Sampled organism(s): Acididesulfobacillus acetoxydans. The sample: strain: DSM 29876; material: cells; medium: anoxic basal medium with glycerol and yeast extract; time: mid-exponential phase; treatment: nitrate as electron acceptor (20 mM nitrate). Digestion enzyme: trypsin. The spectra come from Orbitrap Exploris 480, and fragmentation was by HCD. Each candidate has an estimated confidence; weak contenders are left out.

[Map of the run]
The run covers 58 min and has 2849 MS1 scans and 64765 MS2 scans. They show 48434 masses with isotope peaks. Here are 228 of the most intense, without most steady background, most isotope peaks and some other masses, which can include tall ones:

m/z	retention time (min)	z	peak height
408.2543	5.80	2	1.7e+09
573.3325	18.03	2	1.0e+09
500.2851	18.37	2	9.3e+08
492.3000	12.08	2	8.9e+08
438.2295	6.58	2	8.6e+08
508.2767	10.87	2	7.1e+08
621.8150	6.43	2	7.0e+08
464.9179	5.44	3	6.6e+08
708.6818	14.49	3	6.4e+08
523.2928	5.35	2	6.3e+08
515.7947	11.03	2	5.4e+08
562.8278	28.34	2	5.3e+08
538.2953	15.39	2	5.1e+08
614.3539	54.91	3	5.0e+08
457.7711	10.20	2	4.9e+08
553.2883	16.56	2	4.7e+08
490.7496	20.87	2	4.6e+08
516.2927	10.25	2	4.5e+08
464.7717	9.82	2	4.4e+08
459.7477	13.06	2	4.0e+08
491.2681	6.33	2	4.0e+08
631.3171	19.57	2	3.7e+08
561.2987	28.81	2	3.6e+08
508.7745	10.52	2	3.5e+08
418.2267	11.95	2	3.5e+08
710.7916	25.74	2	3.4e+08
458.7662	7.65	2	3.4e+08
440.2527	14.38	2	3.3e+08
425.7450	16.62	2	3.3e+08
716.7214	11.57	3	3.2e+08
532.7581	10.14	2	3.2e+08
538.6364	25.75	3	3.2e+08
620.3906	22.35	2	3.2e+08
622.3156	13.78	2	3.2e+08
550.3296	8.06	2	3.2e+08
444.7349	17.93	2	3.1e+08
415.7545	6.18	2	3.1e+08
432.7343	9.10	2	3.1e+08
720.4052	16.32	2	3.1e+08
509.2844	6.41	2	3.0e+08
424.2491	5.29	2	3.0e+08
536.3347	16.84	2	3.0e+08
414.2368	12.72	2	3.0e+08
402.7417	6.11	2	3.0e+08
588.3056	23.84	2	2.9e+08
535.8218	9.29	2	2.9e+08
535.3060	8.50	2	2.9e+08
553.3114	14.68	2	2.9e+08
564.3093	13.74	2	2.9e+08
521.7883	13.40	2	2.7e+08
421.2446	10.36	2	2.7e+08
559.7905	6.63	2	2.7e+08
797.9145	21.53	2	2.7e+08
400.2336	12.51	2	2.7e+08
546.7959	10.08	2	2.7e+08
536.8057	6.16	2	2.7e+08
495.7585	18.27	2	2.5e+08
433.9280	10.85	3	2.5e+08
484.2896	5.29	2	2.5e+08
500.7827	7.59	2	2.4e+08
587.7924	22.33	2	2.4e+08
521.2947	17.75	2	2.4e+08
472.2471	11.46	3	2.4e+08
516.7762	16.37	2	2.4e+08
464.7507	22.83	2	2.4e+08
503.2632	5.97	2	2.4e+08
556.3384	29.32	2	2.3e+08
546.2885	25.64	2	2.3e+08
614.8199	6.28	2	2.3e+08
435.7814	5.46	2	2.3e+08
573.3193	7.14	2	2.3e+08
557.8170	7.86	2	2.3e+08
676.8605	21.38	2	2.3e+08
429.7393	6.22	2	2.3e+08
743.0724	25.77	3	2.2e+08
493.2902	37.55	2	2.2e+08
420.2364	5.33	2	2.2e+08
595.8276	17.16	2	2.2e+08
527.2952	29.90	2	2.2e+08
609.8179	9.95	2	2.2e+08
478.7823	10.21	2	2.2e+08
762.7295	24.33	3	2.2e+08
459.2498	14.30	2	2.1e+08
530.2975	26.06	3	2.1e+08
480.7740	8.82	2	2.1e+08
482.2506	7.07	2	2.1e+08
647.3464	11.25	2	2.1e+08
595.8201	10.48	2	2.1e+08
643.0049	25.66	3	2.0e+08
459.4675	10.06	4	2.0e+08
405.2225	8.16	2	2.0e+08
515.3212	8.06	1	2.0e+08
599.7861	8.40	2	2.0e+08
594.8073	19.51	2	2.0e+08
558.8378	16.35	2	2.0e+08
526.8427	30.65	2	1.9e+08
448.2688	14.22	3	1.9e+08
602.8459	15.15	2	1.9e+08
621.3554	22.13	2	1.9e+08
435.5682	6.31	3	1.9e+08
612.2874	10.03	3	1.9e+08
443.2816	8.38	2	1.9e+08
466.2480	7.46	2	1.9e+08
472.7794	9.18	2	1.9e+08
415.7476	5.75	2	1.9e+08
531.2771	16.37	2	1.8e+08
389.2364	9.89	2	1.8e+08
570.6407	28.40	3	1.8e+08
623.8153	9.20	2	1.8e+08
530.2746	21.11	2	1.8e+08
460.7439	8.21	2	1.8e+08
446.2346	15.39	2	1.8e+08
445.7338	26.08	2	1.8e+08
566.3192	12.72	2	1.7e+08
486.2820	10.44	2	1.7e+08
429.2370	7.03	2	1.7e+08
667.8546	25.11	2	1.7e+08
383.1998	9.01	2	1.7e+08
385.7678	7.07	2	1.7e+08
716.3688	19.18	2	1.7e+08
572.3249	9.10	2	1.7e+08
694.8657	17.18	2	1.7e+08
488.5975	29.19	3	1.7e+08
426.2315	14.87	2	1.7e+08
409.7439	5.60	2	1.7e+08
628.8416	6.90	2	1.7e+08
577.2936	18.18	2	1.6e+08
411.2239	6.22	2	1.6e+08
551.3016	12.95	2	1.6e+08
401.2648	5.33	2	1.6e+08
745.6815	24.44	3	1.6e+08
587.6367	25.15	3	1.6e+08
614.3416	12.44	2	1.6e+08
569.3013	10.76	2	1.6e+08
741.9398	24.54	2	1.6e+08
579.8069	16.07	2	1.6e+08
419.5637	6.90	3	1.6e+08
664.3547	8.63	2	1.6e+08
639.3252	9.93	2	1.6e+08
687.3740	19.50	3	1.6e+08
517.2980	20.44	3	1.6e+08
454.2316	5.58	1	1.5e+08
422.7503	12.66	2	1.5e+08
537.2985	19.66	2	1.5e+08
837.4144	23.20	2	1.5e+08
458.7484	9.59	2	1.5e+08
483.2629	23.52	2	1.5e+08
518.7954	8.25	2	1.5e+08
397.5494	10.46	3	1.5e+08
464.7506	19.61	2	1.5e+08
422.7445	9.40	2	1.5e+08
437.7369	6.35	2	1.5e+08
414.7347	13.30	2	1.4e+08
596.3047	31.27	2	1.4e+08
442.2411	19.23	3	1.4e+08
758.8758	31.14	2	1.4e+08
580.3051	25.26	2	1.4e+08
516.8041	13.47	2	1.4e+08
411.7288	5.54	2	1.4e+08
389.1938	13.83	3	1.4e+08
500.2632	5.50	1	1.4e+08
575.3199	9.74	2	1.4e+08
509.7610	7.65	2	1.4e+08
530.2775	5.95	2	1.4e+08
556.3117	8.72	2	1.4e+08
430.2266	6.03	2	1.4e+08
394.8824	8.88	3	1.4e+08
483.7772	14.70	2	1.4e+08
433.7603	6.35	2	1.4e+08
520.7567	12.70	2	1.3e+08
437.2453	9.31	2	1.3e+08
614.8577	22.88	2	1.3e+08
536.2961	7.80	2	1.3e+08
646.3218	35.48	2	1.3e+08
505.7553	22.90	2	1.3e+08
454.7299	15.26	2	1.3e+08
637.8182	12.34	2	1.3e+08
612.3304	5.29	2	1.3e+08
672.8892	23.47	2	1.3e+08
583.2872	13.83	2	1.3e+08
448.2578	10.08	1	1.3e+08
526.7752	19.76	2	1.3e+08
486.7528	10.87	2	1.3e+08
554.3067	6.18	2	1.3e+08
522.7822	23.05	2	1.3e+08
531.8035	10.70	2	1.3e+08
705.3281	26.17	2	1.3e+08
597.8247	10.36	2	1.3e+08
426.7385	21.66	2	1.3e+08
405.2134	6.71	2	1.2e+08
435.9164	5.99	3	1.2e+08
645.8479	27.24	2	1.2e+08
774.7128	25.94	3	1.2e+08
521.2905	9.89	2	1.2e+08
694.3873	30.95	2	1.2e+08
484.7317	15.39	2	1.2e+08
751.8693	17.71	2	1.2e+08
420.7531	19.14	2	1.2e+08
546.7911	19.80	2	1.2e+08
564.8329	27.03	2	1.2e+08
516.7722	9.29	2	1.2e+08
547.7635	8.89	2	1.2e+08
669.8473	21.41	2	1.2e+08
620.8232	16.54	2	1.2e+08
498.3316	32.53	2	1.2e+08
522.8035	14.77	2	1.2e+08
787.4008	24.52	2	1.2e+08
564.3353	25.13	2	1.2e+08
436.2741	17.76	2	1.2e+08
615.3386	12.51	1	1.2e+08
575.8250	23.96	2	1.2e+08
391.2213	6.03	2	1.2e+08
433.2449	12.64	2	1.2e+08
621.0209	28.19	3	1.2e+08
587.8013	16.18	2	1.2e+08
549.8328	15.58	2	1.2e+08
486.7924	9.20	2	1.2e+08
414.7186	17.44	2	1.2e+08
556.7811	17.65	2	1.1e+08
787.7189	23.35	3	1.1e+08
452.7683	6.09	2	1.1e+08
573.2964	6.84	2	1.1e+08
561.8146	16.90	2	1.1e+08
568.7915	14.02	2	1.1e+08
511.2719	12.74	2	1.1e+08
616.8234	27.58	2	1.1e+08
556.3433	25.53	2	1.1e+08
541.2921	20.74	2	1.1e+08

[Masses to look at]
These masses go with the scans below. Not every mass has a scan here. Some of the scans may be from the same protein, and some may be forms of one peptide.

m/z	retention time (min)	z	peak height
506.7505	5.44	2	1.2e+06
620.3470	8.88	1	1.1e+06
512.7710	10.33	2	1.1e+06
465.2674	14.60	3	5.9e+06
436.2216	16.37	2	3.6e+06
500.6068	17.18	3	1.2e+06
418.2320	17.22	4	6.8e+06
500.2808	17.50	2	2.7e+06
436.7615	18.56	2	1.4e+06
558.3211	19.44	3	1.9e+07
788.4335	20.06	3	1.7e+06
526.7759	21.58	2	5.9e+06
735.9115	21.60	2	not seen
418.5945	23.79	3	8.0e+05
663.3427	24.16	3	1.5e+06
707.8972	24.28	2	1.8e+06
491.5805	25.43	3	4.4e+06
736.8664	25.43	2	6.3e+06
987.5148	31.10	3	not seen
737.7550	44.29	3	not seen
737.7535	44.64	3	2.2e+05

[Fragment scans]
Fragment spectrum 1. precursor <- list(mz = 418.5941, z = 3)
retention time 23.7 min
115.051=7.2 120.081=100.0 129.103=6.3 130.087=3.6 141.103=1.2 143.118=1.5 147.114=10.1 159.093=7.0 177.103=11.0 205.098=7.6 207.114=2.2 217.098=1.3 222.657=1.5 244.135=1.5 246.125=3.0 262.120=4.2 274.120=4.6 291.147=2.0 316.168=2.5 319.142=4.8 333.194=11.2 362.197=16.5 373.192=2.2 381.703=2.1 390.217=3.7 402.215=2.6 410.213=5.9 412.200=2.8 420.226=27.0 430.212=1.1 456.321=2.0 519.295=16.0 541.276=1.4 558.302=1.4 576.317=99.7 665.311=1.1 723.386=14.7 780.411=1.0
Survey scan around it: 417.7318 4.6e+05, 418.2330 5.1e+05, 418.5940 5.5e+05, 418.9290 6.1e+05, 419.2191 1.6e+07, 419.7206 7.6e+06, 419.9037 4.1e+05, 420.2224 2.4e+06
Best hit: LWQKELPVLK
Conf.: 60%
Other possibilities: something unlisted, 40%
Source protein: Isoleucine--tRNA ligase (ileS, A0A8S0W560), if the peptide is right
Labelled peaks: y1-H2O = 129.103 | y1-NH3 = 130.087 | y1 = 147.114 | imm W = 159.093 | b3-H2O = 410.213 | y4 = 456.321
Likely co-fragmented peptide: GGFGVSWK [z=2] - b2 = 115.051 | b3 = 262.120 | b4 = 319.142 | y2 = 333.194 | y3 = 420.226 | y4 = 519.295 | y5 = 576.317 | y6 = 723.386

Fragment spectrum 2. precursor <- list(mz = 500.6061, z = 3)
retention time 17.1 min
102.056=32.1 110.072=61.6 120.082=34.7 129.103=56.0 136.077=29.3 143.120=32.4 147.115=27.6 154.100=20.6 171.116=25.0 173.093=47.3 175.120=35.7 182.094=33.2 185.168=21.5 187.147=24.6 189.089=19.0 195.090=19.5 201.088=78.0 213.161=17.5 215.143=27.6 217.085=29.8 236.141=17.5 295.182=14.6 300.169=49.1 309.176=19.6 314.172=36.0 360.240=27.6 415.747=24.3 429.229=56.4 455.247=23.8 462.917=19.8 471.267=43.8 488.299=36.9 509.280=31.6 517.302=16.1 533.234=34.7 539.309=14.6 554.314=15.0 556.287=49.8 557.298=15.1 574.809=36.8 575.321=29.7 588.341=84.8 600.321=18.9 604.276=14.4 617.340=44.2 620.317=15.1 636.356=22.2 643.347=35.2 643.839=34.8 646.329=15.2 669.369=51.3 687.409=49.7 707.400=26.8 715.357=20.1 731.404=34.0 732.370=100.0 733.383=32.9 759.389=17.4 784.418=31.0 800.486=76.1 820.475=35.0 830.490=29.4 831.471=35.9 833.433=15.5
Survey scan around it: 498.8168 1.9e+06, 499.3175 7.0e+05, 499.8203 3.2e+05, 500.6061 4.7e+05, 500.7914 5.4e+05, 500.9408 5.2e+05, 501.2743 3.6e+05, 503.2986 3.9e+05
Best hit: LTHGFLVDEQGRK
Conf.: 99%
Source protein: Isoleucine--tRNA ligase (ileS, A0A8S0W560)
Labelled peaks: imm E = 102.056 | imm H = 110.072 | imm F = 120.082 | y1-H2O = 129.103 | y1 = 147.115 | a2 = 187.147 | b2 = 215.143 | y4-NH3^2 = 236.141 | y5-H2O^2 = 300.169 | y5^2 = 309.176 | y3 = 360.240 | y11^3 = 429.229 | internal-HGFL = 455.247 | y12^3 = 462.917 | y4-NH3 = 471.267 | y4 = 488.299 | b5 = 556.287 | y10^2 = 574.809 | y5-NH3 = 600.321 | y5 = 617.340 | y11^2 = 643.347 | b6 = 669.369 | y6-NH3 = 715.357 | y6 = 732.370

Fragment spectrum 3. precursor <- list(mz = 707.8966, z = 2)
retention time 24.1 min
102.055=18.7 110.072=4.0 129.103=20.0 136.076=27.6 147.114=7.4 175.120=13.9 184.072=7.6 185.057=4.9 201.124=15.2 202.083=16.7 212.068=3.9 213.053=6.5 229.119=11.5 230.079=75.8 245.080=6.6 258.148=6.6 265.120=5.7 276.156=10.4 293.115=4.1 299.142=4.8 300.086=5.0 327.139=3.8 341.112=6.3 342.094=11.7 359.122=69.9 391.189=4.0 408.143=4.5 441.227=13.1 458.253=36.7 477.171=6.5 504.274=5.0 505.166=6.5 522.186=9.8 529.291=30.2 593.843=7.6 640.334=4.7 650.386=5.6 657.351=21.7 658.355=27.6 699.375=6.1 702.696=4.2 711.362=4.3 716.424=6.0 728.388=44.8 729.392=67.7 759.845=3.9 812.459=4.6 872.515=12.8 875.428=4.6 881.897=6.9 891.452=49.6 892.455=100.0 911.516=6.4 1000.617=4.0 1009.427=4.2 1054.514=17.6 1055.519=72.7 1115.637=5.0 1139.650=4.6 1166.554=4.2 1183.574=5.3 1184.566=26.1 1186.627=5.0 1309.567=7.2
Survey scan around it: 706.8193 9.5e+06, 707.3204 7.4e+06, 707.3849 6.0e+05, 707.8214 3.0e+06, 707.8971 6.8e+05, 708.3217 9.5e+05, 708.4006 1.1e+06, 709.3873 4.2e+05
Best hit: DLADKGVLVLDEK
Conf.: 90%
Source protein: Isoleucine--tRNA ligase (ileS, A0A8S0W560)
Labelled peaks: imm E = 102.055 | y1-H2O = 129.103 | y1 = 147.114 | a2 = 201.124 | b2 = 229.119 | y2-H2O = 258.148 | y2 = 276.156 | y3 = 391.189 | y4 = 504.274 | y11^2 = 593.843 | y12^2 = 650.386 | b7 = 699.375 | y6 = 716.424 | b8 = 812.459 | y8 = 872.515 | b9 = 911.516 | y9 = 1000.617 | y10 = 1115.637 | b11 = 1139.650
Likely co-fragmented peptide: NDEYYAQAPWR [z=2] - y1 = 175.120 | b2 = 230.079 | b3 = 359.122 | y3 = 458.253 | b4 = 522.186 | y4 = 529.291 | y5 = 657.351 | y6 = 728.388 | y7 = 891.452 | y8 = 1054.514

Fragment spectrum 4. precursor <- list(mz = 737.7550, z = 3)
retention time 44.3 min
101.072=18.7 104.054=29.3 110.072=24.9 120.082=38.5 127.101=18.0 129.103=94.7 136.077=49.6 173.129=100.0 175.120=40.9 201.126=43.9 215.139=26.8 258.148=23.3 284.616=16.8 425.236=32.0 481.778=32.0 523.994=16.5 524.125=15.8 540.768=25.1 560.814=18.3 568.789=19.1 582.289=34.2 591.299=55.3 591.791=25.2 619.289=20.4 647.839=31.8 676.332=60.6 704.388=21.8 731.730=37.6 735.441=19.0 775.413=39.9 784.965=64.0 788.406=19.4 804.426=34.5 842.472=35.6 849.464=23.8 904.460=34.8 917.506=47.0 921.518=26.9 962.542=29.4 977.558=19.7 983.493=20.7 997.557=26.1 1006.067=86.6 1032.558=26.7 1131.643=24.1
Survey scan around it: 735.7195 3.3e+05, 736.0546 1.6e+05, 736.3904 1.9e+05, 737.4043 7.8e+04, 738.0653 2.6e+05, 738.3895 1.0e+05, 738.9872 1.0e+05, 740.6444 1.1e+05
Best hit: SLGNGVDPLKVVKEMGADILR
Conf.: 90%
Source protein: Isoleucine--tRNA ligase (ileS, A0A8S0W560)
Labelled peaks: imm M = 104.054 | a2 = 173.129 | y1 = 175.120 | b2 = 201.126 | b3 = 258.148 | p-H2O^3 = 731.730 | y7 = 775.413 | y14^2 = 784.965 | b16-NH3^2 = 804.426 | y15^2 = 842.472 | y8 = 904.460 | y18^2 = 977.558 | y19-NH3^2 = 997.557 | y19^2 = 1006.067 | y9 = 1032.558 | y10 = 1131.643

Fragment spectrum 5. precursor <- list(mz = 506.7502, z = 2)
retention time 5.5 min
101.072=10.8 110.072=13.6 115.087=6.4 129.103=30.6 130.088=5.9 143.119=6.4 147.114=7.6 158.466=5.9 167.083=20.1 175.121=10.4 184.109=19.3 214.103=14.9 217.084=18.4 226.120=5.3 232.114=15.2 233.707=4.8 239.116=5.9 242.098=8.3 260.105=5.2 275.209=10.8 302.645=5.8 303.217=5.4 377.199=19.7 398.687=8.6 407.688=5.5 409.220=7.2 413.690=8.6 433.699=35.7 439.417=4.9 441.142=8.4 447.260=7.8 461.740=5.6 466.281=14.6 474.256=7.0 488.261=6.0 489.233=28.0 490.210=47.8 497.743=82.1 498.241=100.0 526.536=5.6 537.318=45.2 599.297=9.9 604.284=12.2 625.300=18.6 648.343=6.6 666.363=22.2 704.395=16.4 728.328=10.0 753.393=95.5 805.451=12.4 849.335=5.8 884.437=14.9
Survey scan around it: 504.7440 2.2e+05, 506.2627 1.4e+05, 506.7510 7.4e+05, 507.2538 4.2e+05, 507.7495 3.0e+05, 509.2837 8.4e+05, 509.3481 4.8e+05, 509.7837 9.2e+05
Best hit: QMSEAYRK
Conf.: 99%
Source protein: Isoleucine--tRNA ligase (ileS, A0A8S0W560)
Labelled peaks: a1 = 101.072 | y1-H2O = 129.103 | y1-NH3 = 130.088 | y1 = 147.114 | internal-SE = 217.084 | a2 = 232.114 | b2-H2O = 242.098 | b2 = 260.105 | y2 = 303.217 | y6^2 = 377.199 | b7^2 = 433.699 | y3 = 466.281 | p-H2O^2 = 497.743 | p-NH3^2 = 498.241 | y4 = 537.318 | y5 = 666.363 | y6 = 753.393 | y7 = 884.437
Likely co-fragmented peptide: MRSDPQTGSLGDKK [z=3] - y2 = 275.209 | y4 = 447.260 | b4 = 490.210 | y7 = 704.395 | y8 = 805.451

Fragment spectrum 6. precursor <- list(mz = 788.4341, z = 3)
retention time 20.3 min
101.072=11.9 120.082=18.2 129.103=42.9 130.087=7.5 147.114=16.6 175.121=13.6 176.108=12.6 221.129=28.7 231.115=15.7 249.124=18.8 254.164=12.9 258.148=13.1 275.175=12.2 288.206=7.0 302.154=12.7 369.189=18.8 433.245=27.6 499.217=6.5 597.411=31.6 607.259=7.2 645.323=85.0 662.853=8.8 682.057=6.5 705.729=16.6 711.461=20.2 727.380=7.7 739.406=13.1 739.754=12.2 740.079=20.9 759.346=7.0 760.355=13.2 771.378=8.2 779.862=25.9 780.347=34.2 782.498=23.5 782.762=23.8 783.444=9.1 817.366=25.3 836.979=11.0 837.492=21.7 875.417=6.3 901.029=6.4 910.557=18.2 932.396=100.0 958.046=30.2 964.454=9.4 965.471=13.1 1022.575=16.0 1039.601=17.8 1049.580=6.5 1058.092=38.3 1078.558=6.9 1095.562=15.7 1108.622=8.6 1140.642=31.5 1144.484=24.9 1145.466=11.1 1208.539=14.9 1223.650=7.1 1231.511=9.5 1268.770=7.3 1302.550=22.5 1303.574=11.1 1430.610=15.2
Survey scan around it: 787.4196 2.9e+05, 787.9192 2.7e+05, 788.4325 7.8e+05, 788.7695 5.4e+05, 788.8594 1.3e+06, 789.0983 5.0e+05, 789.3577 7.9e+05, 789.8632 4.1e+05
Best hit: FTAEGGKYAGLKTEQANPVILR
Conf.: 99%
Source protein: Isoleucine--tRNA ligase (ileS, A0A8S0W560)
Labelled peaks: imm Q = 101.072 | imm F = 120.082 | y1 = 175.121 | a2 = 221.129 | b2-H2O = 231.115 | b2 = 249.124 | y2 = 288.206 | b3-H2O = 302.154 | y5 = 597.411 | b13^2 = 662.853 | y20^3 = 705.729 | y6 = 711.461 | b14^2 = 727.380 | y7 = 782.498 | p-NH3^3 = 782.762 | y15^2 = 836.979 | y16^2 = 901.029 | y8 = 910.557 | y18^2 = 958.046 | b10-H2O = 964.454 | y19^2 = 1022.575 | y9 = 1039.601 | y20-NH3^2 = 1049.580 | y20^2 = 1058.092 | b11 = 1095.562 | y21^2 = 1108.622 | y10 = 1140.642 | b12 = 1223.650
Likely co-fragmented peptide: RPDFWDDPDSAQK [z=2] - y1 = 147.114 | b2 = 254.164 | y2 = 275.175 | b3 = 369.189 | y4 = 433.245 | y6 = 645.323 | y7 = 760.355 | b6 = 817.366 | b7 = 932.396 | b9 = 1144.484 | y10 = 1208.539 | b10 = 1231.511 | b11 = 1302.550 | b12 = 1430.610

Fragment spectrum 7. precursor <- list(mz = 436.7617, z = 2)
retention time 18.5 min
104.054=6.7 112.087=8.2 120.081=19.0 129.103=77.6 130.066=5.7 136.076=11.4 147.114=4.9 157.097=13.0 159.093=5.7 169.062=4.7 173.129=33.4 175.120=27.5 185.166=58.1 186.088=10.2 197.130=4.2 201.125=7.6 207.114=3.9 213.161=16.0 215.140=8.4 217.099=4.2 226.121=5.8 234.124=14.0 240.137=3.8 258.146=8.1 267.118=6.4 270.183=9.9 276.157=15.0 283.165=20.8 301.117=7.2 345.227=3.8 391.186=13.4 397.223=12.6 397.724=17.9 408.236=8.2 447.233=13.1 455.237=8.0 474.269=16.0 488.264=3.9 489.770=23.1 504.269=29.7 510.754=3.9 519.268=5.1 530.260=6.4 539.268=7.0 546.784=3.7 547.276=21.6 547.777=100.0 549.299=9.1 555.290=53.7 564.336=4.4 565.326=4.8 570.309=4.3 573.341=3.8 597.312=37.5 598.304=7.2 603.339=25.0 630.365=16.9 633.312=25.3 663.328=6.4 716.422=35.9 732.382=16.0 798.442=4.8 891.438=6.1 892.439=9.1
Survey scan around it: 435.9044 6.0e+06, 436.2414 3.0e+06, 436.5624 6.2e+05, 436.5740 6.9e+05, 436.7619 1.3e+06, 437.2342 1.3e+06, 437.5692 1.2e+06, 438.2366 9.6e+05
Relative to scan 3, this peptide measures about 542.27 Da lighter. Shared peaks include that scan's y1, y2, y3, y4 and y6. Moved by the same mass: scan 3's b8 to 270.183 (b3 here).
Best hit: GVLVLDEK
Conf.: 99%
Source protein: Isoleucine--tRNA ligase (ileS, A0A8S0W560)
Labelled peaks: a2 = 129.103 | y1 = 147.114 | b2 = 157.097 | y2-H2O = 258.146 | b3 = 270.183 | y2 = 276.157 | y3 = 391.186 | y4 = 504.269 | y5 = 603.339 | y6 = 716.422

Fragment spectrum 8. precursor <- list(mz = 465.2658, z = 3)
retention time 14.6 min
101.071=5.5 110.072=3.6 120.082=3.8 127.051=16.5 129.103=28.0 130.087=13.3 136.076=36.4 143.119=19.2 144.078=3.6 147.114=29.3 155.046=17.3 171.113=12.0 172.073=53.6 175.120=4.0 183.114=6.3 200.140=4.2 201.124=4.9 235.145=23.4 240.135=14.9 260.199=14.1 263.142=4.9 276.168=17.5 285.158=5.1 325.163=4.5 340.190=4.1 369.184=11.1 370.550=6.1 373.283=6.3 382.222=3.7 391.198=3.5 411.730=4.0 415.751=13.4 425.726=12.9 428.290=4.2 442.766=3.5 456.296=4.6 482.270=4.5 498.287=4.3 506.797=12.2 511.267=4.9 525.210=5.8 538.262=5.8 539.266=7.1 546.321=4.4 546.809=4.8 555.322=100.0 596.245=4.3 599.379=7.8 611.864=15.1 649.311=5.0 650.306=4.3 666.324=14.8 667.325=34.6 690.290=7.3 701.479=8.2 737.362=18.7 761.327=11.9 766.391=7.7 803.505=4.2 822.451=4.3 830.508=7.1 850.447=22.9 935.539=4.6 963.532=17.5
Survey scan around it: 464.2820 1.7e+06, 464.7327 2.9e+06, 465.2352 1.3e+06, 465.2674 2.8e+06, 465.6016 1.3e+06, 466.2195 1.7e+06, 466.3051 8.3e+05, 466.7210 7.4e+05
Best hit: GNLPQREPEILK
Conf.: 99%
Source protein: Isoleucine--tRNA ligase (ileS, A0A8S0W560)
Labelled peaks: imm Q = 101.071 | y1-H2O = 129.103 | y1-NH3 = 130.087 | a2 = 144.078 | y1 = 147.114 | b2-NH3 = 155.046 | b2 = 172.073 | y2 = 260.199 | b3 = 285.158 | internal-PEI = 340.190 | y9^3 = 370.550 | y3 = 373.283 | internal-PQR = 382.222 | y7^2 = 442.766 | y8-NH3^2 = 498.287 | y8^2 = 506.797 | internal-PQRE = 511.267 | y9-H2O^2 = 546.321 | y9-NH3^2 = 546.809 | y9^2 = 555.322 | y5 = 599.379 | y10^2 = 611.864 | internal-PQREPE = 737.362

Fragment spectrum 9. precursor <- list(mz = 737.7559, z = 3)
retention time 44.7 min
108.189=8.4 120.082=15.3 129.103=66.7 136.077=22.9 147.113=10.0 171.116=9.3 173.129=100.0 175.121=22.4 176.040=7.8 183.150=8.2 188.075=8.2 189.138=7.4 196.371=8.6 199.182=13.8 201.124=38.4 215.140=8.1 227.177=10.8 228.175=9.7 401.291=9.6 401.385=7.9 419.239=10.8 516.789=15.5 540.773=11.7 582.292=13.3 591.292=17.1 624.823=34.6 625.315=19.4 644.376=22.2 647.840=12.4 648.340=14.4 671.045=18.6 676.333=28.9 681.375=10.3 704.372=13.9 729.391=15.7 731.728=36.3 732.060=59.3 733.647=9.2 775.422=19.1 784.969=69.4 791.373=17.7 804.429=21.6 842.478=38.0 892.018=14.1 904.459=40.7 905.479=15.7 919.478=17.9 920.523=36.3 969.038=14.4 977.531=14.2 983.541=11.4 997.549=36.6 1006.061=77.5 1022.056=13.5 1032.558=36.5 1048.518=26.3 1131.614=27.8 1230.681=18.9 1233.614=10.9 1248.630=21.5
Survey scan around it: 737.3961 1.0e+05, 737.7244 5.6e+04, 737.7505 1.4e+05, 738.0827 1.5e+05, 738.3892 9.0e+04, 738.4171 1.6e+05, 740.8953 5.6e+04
The same precursor as scan 4 and at about the same time. The peaks in common include that scan's b2, y1, y7, y8, y9, y14^2, y15^2 and y19^2.
Best hit: SLGNGVDPLKVVKEMGADILR
Conf.: 90%
Source protein: Isoleucine--tRNA ligase (ileS, A0A8S0W560)
Labelled peaks: internal-LG = 171.116 | a2 = 173.129 | y1 = 175.121 | internal-IL-CO = 199.182 | b2 = 201.124 | internal-IL = 227.177 | y3 = 401.291 | y9^2 = 516.789 | y6 = 644.376 | y19^3 = 671.045 | p-NH3^3 = 732.060 | y7 = 775.422 | y14^2 = 784.969 | b16-NH3^2 = 804.429 | y15^2 = 842.478 | y16^2 = 892.018 | y8 = 904.459 | y17^2 = 920.523 | y18-NH3^2 = 969.038 | y18^2 = 977.531 | y19-NH3^2 = 997.549 | y19^2 = 1006.061 | y9 = 1032.558 | y10 = 1131.614 | y11 = 1230.681

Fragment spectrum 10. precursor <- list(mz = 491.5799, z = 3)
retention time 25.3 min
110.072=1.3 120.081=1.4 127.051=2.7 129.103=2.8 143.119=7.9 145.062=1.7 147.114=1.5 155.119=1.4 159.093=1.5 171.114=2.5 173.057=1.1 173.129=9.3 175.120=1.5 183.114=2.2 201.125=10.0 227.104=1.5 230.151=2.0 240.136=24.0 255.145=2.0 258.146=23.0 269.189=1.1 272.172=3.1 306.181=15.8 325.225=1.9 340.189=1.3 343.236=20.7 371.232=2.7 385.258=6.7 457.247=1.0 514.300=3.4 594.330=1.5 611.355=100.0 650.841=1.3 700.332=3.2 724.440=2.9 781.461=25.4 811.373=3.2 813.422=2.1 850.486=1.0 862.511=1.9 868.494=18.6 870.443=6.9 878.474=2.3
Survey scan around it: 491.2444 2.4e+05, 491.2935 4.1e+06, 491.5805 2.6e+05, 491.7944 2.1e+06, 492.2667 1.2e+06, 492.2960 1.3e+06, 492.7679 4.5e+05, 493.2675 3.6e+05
Best hit: GDWDHPYLTLQK
Conf.: 90%
Source protein: Isoleucine--tRNA ligase (ileS, A0A8S0W560)
Labelled peaks: imm H = 110.072 | y1-H2O = 129.103 | a2 = 145.062 | y1 = 147.114 | imm W = 159.093 | b2 = 173.057 | y2-NH3 = 258.146 | y3-NH3 = 371.232 | y10^2 = 650.841 | y7 = 862.511
Likely co-fragmented peptide: LSGLPELPR [z=2] - y1 = 175.120 | b2 = 201.125 | y2 = 272.172 | y3 = 385.258 | y4 = 514.300 | y5 = 611.355 | y6 = 724.440 | y7 = 781.461 | y8 = 868.494

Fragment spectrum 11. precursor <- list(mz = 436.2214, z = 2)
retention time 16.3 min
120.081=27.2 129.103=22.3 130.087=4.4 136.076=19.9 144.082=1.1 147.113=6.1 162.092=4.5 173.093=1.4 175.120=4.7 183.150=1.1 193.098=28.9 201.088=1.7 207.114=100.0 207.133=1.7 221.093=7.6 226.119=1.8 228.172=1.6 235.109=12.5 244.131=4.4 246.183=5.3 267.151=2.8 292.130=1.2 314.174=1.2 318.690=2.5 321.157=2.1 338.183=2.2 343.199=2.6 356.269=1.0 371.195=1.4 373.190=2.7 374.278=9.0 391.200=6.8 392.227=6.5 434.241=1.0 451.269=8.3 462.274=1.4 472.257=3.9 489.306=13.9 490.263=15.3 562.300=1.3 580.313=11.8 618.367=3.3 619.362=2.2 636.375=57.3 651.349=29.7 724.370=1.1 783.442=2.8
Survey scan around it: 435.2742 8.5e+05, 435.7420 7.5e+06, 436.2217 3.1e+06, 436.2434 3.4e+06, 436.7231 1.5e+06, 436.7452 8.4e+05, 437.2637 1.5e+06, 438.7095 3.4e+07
Best hit: GYAELYR
Conf.: 85%
Other possibilities: something unlisted, 15%
Source protein: Nitrogen regulatory protein P-II (DEACI_0608, A0A8S0W7G4)
Labelled peaks: imm Y = 136.076 | y1 = 175.120 | a2 = 193.098 | b2 = 221.093 | b3 = 292.130 | internal-AEL = 314.174 | y2-NH3 = 321.157 | y2 = 338.183 | y3-NH3 = 434.241 | y3 = 451.269 | y4-H2O = 562.300 | y4 = 580.313 | y5 = 651.349
Likely co-fragmented peptide: SFFDKVK [z=2] - y1 = 147.113 | b2 = 235.109 | y2 = 246.183 | y3 = 374.278 | y4 = 489.306 | y5 = 636.375 | b6 = 724.370 | y6 = 783.442

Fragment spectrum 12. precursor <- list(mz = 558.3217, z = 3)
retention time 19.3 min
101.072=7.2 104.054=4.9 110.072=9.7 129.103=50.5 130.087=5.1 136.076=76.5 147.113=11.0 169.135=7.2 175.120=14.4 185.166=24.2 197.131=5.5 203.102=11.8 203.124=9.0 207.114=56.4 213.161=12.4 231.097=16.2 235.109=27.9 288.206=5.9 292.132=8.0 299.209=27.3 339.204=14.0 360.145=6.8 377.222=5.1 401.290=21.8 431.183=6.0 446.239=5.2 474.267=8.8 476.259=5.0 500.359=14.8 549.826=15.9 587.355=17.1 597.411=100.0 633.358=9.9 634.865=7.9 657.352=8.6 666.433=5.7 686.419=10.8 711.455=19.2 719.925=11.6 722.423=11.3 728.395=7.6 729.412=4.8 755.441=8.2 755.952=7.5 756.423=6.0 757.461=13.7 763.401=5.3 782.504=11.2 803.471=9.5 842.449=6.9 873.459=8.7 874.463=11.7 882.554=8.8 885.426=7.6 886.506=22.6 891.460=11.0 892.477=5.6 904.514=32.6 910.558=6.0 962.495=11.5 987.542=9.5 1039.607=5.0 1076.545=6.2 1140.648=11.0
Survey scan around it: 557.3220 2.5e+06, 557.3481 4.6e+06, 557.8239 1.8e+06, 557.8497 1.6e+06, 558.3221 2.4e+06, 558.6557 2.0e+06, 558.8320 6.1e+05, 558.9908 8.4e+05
Compared with scan 6, the neutral mass is about 690.34 Da lighter. The peaks in common include scan 6's y1, y2, y5, y6, y7, y8, y9 and y10.
Best hit: YAGLKTEQANPVILR
Conf.: 99%
Source protein: Isoleucine--tRNA ligase (ileS, A0A8S0W560)
Labelled peaks: imm Q = 101.072 | imm Y = 136.076 | internal-PV-CO = 169.135 | y1 = 175.120 | internal-VI-CO = 185.166 | internal-PV = 197.131 | a2 = 207.114 | internal-VI = 213.161 | b2 = 235.109 | y2 = 288.206 | b3 = 292.132 | y5^2 = 299.209 | y3 = 401.290 | b8^2 = 446.239 | y4 = 500.359 | y5 = 597.411 | y11^2 = 634.865 | y6 = 711.455 | y13^2 = 719.925 | y14^2 = 755.441 | b7 = 763.401 | y7 = 782.504 | b8-H2O = 873.459 | b8 = 891.460 | y8 = 910.558 | b9 = 962.495 | y9 = 1039.607 | b10 = 1076.545 | y10 = 1140.648
Likely co-fragmented peptide: TEEAVLAEVR [z=2] - b2 = 231.097 | b3 = 360.145 | b4 = 431.183 | y4 = 474.267 | y5 = 587.355 | y6 = 686.419 | y7 = 757.461 | y8 = 886.506

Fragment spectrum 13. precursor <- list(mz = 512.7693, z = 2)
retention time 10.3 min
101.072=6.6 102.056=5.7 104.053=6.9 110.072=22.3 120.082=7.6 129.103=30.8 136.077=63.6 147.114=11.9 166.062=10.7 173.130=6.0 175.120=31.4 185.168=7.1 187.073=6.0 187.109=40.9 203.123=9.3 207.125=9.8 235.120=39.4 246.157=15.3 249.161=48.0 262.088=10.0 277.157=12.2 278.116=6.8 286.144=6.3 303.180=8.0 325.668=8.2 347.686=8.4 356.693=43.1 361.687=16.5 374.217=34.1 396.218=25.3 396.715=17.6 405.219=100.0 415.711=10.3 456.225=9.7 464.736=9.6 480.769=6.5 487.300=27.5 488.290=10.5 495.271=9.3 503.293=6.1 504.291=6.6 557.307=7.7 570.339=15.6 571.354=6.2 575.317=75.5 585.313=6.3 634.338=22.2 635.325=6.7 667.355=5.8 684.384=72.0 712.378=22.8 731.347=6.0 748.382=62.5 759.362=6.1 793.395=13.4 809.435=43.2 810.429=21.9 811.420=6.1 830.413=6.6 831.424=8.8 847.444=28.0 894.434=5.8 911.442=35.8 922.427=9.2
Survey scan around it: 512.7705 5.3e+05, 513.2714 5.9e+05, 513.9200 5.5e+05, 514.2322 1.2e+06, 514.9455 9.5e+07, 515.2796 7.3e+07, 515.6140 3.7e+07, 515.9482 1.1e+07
Best hit: IYNM[Oxidation]IAQR
Conf.: 99%
Source protein: Isoleucine--tRNA ligase (ileS, A0A8S0W560)
Labelled peaks: imm Q = 101.072 | imm M = 104.053 | imm Y = 136.077 | y1 = 175.120 | a2 = 249.161 | b2 = 277.157 | y2 = 303.180 | y3 = 374.217 | y7^2 = 456.225 | p-CH4SO^2 = 480.769 | y4 = 487.300 | y5-CH4SO = 570.339 | y5 = 634.338 | y6-CH4SO = 684.384 | y6 = 748.382 | y7-CH4SO = 847.444 | y7 = 911.442

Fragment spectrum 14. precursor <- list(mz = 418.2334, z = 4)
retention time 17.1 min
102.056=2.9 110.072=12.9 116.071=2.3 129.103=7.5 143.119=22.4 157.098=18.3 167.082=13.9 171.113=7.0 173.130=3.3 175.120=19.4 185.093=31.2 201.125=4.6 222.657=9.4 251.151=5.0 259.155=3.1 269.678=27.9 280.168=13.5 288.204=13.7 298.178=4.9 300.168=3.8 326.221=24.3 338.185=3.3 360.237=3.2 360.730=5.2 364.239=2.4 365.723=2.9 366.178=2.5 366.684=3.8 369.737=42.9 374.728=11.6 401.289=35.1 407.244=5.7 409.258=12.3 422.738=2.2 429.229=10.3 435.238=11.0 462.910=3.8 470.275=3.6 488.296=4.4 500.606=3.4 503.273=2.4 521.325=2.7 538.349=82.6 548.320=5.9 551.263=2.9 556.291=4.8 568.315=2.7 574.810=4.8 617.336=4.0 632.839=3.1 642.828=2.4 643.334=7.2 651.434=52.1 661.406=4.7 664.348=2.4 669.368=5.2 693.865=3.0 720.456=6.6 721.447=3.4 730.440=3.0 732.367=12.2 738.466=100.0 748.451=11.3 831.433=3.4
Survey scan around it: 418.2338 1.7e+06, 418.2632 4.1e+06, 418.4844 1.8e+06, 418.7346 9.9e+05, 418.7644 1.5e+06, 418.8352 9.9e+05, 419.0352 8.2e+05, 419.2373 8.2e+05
Relative to scan 2, this peptide measures about 170.11 Da heavier. Recurring here: that scan's y3, y4, y5, y6, y10^2, y11^2, y11^3 and y12^3.
Best hit: AVLTHGFLVDEQGRK
Conf.: 90%
Source protein: Isoleucine--tRNA ligase (ileS, A0A8S0W560)
Labelled peaks: imm E = 102.056 | imm H = 110.072 | y1-H2O = 129.103 | a2 = 143.119 | b2 = 171.113 | y5-H2O^2 = 300.168 | y3 = 360.237 | y6^2 = 366.684 | y11^3 = 429.229 | y12^3 = 462.910 | y4 = 488.296 | y13^3 = 500.606 | y10^2 = 574.810 | y5 = 617.336 | y11^2 = 643.334 | y12^2 = 693.865 | y6 = 732.367 | y7 = 831.433

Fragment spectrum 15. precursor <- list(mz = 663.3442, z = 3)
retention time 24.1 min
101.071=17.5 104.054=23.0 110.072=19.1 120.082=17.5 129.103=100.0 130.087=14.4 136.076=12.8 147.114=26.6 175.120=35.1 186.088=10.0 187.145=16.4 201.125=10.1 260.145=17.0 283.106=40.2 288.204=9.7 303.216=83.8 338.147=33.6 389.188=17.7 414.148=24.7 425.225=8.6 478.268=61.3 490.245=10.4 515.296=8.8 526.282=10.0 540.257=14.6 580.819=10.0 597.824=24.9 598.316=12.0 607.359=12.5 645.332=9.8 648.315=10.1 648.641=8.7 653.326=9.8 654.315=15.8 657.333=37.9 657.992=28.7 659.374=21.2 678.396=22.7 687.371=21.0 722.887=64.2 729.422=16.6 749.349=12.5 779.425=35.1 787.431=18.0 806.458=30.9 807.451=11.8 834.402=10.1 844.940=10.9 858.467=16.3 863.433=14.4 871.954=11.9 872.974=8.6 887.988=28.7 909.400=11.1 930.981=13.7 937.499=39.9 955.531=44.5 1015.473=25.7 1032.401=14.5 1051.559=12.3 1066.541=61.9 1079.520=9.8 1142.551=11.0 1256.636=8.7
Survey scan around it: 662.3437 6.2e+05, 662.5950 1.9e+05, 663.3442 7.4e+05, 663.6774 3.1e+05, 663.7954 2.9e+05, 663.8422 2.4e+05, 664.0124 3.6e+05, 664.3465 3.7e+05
Best hit: no peptide assigned

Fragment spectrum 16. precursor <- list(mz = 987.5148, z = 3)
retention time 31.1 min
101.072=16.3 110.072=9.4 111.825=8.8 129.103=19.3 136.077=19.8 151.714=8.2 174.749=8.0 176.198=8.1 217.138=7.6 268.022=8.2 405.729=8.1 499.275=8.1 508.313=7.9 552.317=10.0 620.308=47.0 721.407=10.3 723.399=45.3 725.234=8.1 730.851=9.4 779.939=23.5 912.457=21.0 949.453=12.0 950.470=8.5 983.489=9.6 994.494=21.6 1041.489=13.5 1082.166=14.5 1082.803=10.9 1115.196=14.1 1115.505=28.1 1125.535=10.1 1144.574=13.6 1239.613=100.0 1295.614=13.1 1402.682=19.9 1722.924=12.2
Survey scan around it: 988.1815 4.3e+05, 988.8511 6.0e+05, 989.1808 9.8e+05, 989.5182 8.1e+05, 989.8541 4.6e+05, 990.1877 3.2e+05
Best hit: EKLVNHPLTAQVDLYPTEEQYGFLR
Conf.: 90%
Source protein: Isoleucine--tRNA ligase (ileS, A0A8S0W560)
Labelled peaks: imm Q = 101.072 | imm H = 110.072 | imm Y = 136.077 | b10^2 = 552.317 | y10^2 = 620.308 | b6 = 721.407 | b13^2 = 723.399 | b14^2 = 779.939 | y7 = 912.457 | y8 = 1041.489 | y9-NH3 = 1125.535 | b20-H2O^2 = 1144.574 | y10 = 1239.613 | y11 = 1402.682

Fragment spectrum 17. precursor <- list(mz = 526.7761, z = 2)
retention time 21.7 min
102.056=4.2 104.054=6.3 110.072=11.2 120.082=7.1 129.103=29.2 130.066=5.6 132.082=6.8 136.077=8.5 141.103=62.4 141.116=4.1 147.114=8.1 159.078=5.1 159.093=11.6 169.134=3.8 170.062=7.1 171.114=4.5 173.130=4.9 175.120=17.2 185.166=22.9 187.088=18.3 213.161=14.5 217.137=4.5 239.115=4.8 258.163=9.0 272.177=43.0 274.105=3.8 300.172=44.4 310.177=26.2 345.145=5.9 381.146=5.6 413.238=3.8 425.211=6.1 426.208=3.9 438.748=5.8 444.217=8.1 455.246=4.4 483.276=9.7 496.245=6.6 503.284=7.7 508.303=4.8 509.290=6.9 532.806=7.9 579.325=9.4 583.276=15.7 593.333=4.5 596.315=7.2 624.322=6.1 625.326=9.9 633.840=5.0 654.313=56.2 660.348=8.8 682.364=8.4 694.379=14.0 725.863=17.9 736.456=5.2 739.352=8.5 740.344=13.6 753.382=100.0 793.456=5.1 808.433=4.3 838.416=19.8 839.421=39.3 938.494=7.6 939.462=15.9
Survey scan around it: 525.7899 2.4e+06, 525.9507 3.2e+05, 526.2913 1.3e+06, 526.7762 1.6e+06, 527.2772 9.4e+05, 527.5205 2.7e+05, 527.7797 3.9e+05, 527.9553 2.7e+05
Best hit: LWVASADYK
Conf.: 99%
Source protein: Isoleucine--tRNA ligase (ileS, A0A8S0W560)
Labelled peaks: y1-H2O = 129.103 | imm Y = 136.077 | y1 = 147.114 | imm W = 159.093 | a2 = 272.177 | internal-SAD = 274.105 | b2 = 300.172 | y2 = 310.177 | internal-ASAD = 345.145 | y4 = 496.245 | y5 = 583.276 | y6 = 654.313 | y7 = 753.382 | y8 = 939.462

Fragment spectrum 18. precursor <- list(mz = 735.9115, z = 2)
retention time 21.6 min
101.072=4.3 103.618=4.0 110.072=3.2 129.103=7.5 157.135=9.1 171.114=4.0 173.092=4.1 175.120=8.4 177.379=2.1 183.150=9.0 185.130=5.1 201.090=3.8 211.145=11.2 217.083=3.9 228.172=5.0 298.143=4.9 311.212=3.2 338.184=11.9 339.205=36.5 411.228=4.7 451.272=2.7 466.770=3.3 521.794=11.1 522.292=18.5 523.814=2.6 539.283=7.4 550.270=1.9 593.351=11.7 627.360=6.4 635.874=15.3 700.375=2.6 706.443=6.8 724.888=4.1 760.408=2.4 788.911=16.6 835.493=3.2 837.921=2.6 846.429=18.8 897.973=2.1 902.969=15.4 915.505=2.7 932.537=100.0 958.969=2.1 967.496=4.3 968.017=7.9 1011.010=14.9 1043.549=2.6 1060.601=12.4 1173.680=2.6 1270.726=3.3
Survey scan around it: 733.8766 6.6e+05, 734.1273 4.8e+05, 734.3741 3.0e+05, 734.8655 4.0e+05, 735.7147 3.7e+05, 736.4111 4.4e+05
Best hit: unknown

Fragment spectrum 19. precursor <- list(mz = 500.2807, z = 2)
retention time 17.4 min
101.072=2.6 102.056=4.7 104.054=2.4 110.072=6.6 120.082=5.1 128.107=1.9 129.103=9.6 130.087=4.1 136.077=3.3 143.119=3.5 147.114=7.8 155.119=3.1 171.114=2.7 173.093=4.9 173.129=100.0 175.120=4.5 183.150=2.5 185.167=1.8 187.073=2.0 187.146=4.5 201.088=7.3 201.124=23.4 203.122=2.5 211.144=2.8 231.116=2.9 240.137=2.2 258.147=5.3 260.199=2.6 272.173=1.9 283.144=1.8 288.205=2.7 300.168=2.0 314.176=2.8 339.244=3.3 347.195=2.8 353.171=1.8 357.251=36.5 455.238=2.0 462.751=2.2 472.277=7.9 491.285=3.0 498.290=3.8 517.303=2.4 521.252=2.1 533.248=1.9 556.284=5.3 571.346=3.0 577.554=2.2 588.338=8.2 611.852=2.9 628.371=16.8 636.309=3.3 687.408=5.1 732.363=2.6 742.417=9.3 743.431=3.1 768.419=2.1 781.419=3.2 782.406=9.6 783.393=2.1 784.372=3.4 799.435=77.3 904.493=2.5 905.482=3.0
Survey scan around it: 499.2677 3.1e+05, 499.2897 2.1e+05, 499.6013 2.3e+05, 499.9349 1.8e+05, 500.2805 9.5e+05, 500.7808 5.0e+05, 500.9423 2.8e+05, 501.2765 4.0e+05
Best hit: SLGNGVDPLK
Conf.: 99%
Source protein: Isoleucine--tRNA ligase (ileS, A0A8S0W560)
Labelled peaks: y1-H2O = 129.103 | y1-NH3 = 130.087 | internal-LG-CO = 143.119 | y1 = 147.114 | internal-LG = 171.114 | a2 = 173.129 | internal-PL-CO = 183.150 | b2 = 201.124 | internal-PL = 211.144 | b3-H2O = 240.137 | b3 = 258.147 | y2 = 260.199 | y3 = 357.251 | y4 = 472.277 | y5 = 571.346 | y6 = 628.371 | y7 = 742.417 | y8-H2O = 781.419 | y8-NH3 = 782.406 | y8 = 799.435
Likely co-fragmented peptide: AELVAAVAEK [z=2] - b2 = 201.088 | y3 = 347.195 | y5 = 517.303 | y6 = 588.338 | y7 = 687.408

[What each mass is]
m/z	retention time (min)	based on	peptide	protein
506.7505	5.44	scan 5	QMSEAYRK	ileS
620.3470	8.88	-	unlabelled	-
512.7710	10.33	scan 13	IYNM[Oxidation]IAQR	ileS
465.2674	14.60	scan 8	GNLPQREPEILK	ileS
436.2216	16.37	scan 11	GYAELYR	Nitrogen regulatory protein P-II (A0A8S0W7G4)
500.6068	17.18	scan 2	LTHGFLVDEQGRK	ileS
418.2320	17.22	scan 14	AVLTHGFLVDEQGRK	ileS
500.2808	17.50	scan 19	SLGNGVDPLK	ileS
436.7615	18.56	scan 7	GVLVLDEK	ileS
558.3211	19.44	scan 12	YAGLKTEQANPVILR	ileS
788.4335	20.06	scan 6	FTAEGGKYAGLKTEQANPVILR	ileS
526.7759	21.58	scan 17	LWVASADYK	ileS
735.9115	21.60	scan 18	unlabelled	-
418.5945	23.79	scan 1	LWQKELPVLK (uncertain)	ileS, if the peptide is right
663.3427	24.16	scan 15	unlabelled	-
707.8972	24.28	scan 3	DLADKGVLVLDEK	ileS
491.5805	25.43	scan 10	GDWDHPYLTLQK	ileS
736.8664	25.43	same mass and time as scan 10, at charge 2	GDWDHPYLTLQK	ileS
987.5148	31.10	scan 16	EKLVNHPLTAQVDLYPTEEQYGFLR	ileS
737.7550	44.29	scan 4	SLGNGVDPLKVVKEMGADILR	ileS
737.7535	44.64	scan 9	SLGNGVDPLKVVKEMGADILR	ileS

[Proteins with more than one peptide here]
- Scans 2, 3, 4, 5, 6, 7, 8, 9, 10, 12, 13, 14, 16, 17 and 19: 14 peptides of Isoleucine--tRNA ligase (ileS, A0A8S0W560). These scans cover residues 18-29, 147-158, 354-388, 440-447, 580-594, 598-627, 639-646 and 820-844 of its 924 residues. Scan 1 may belong here too.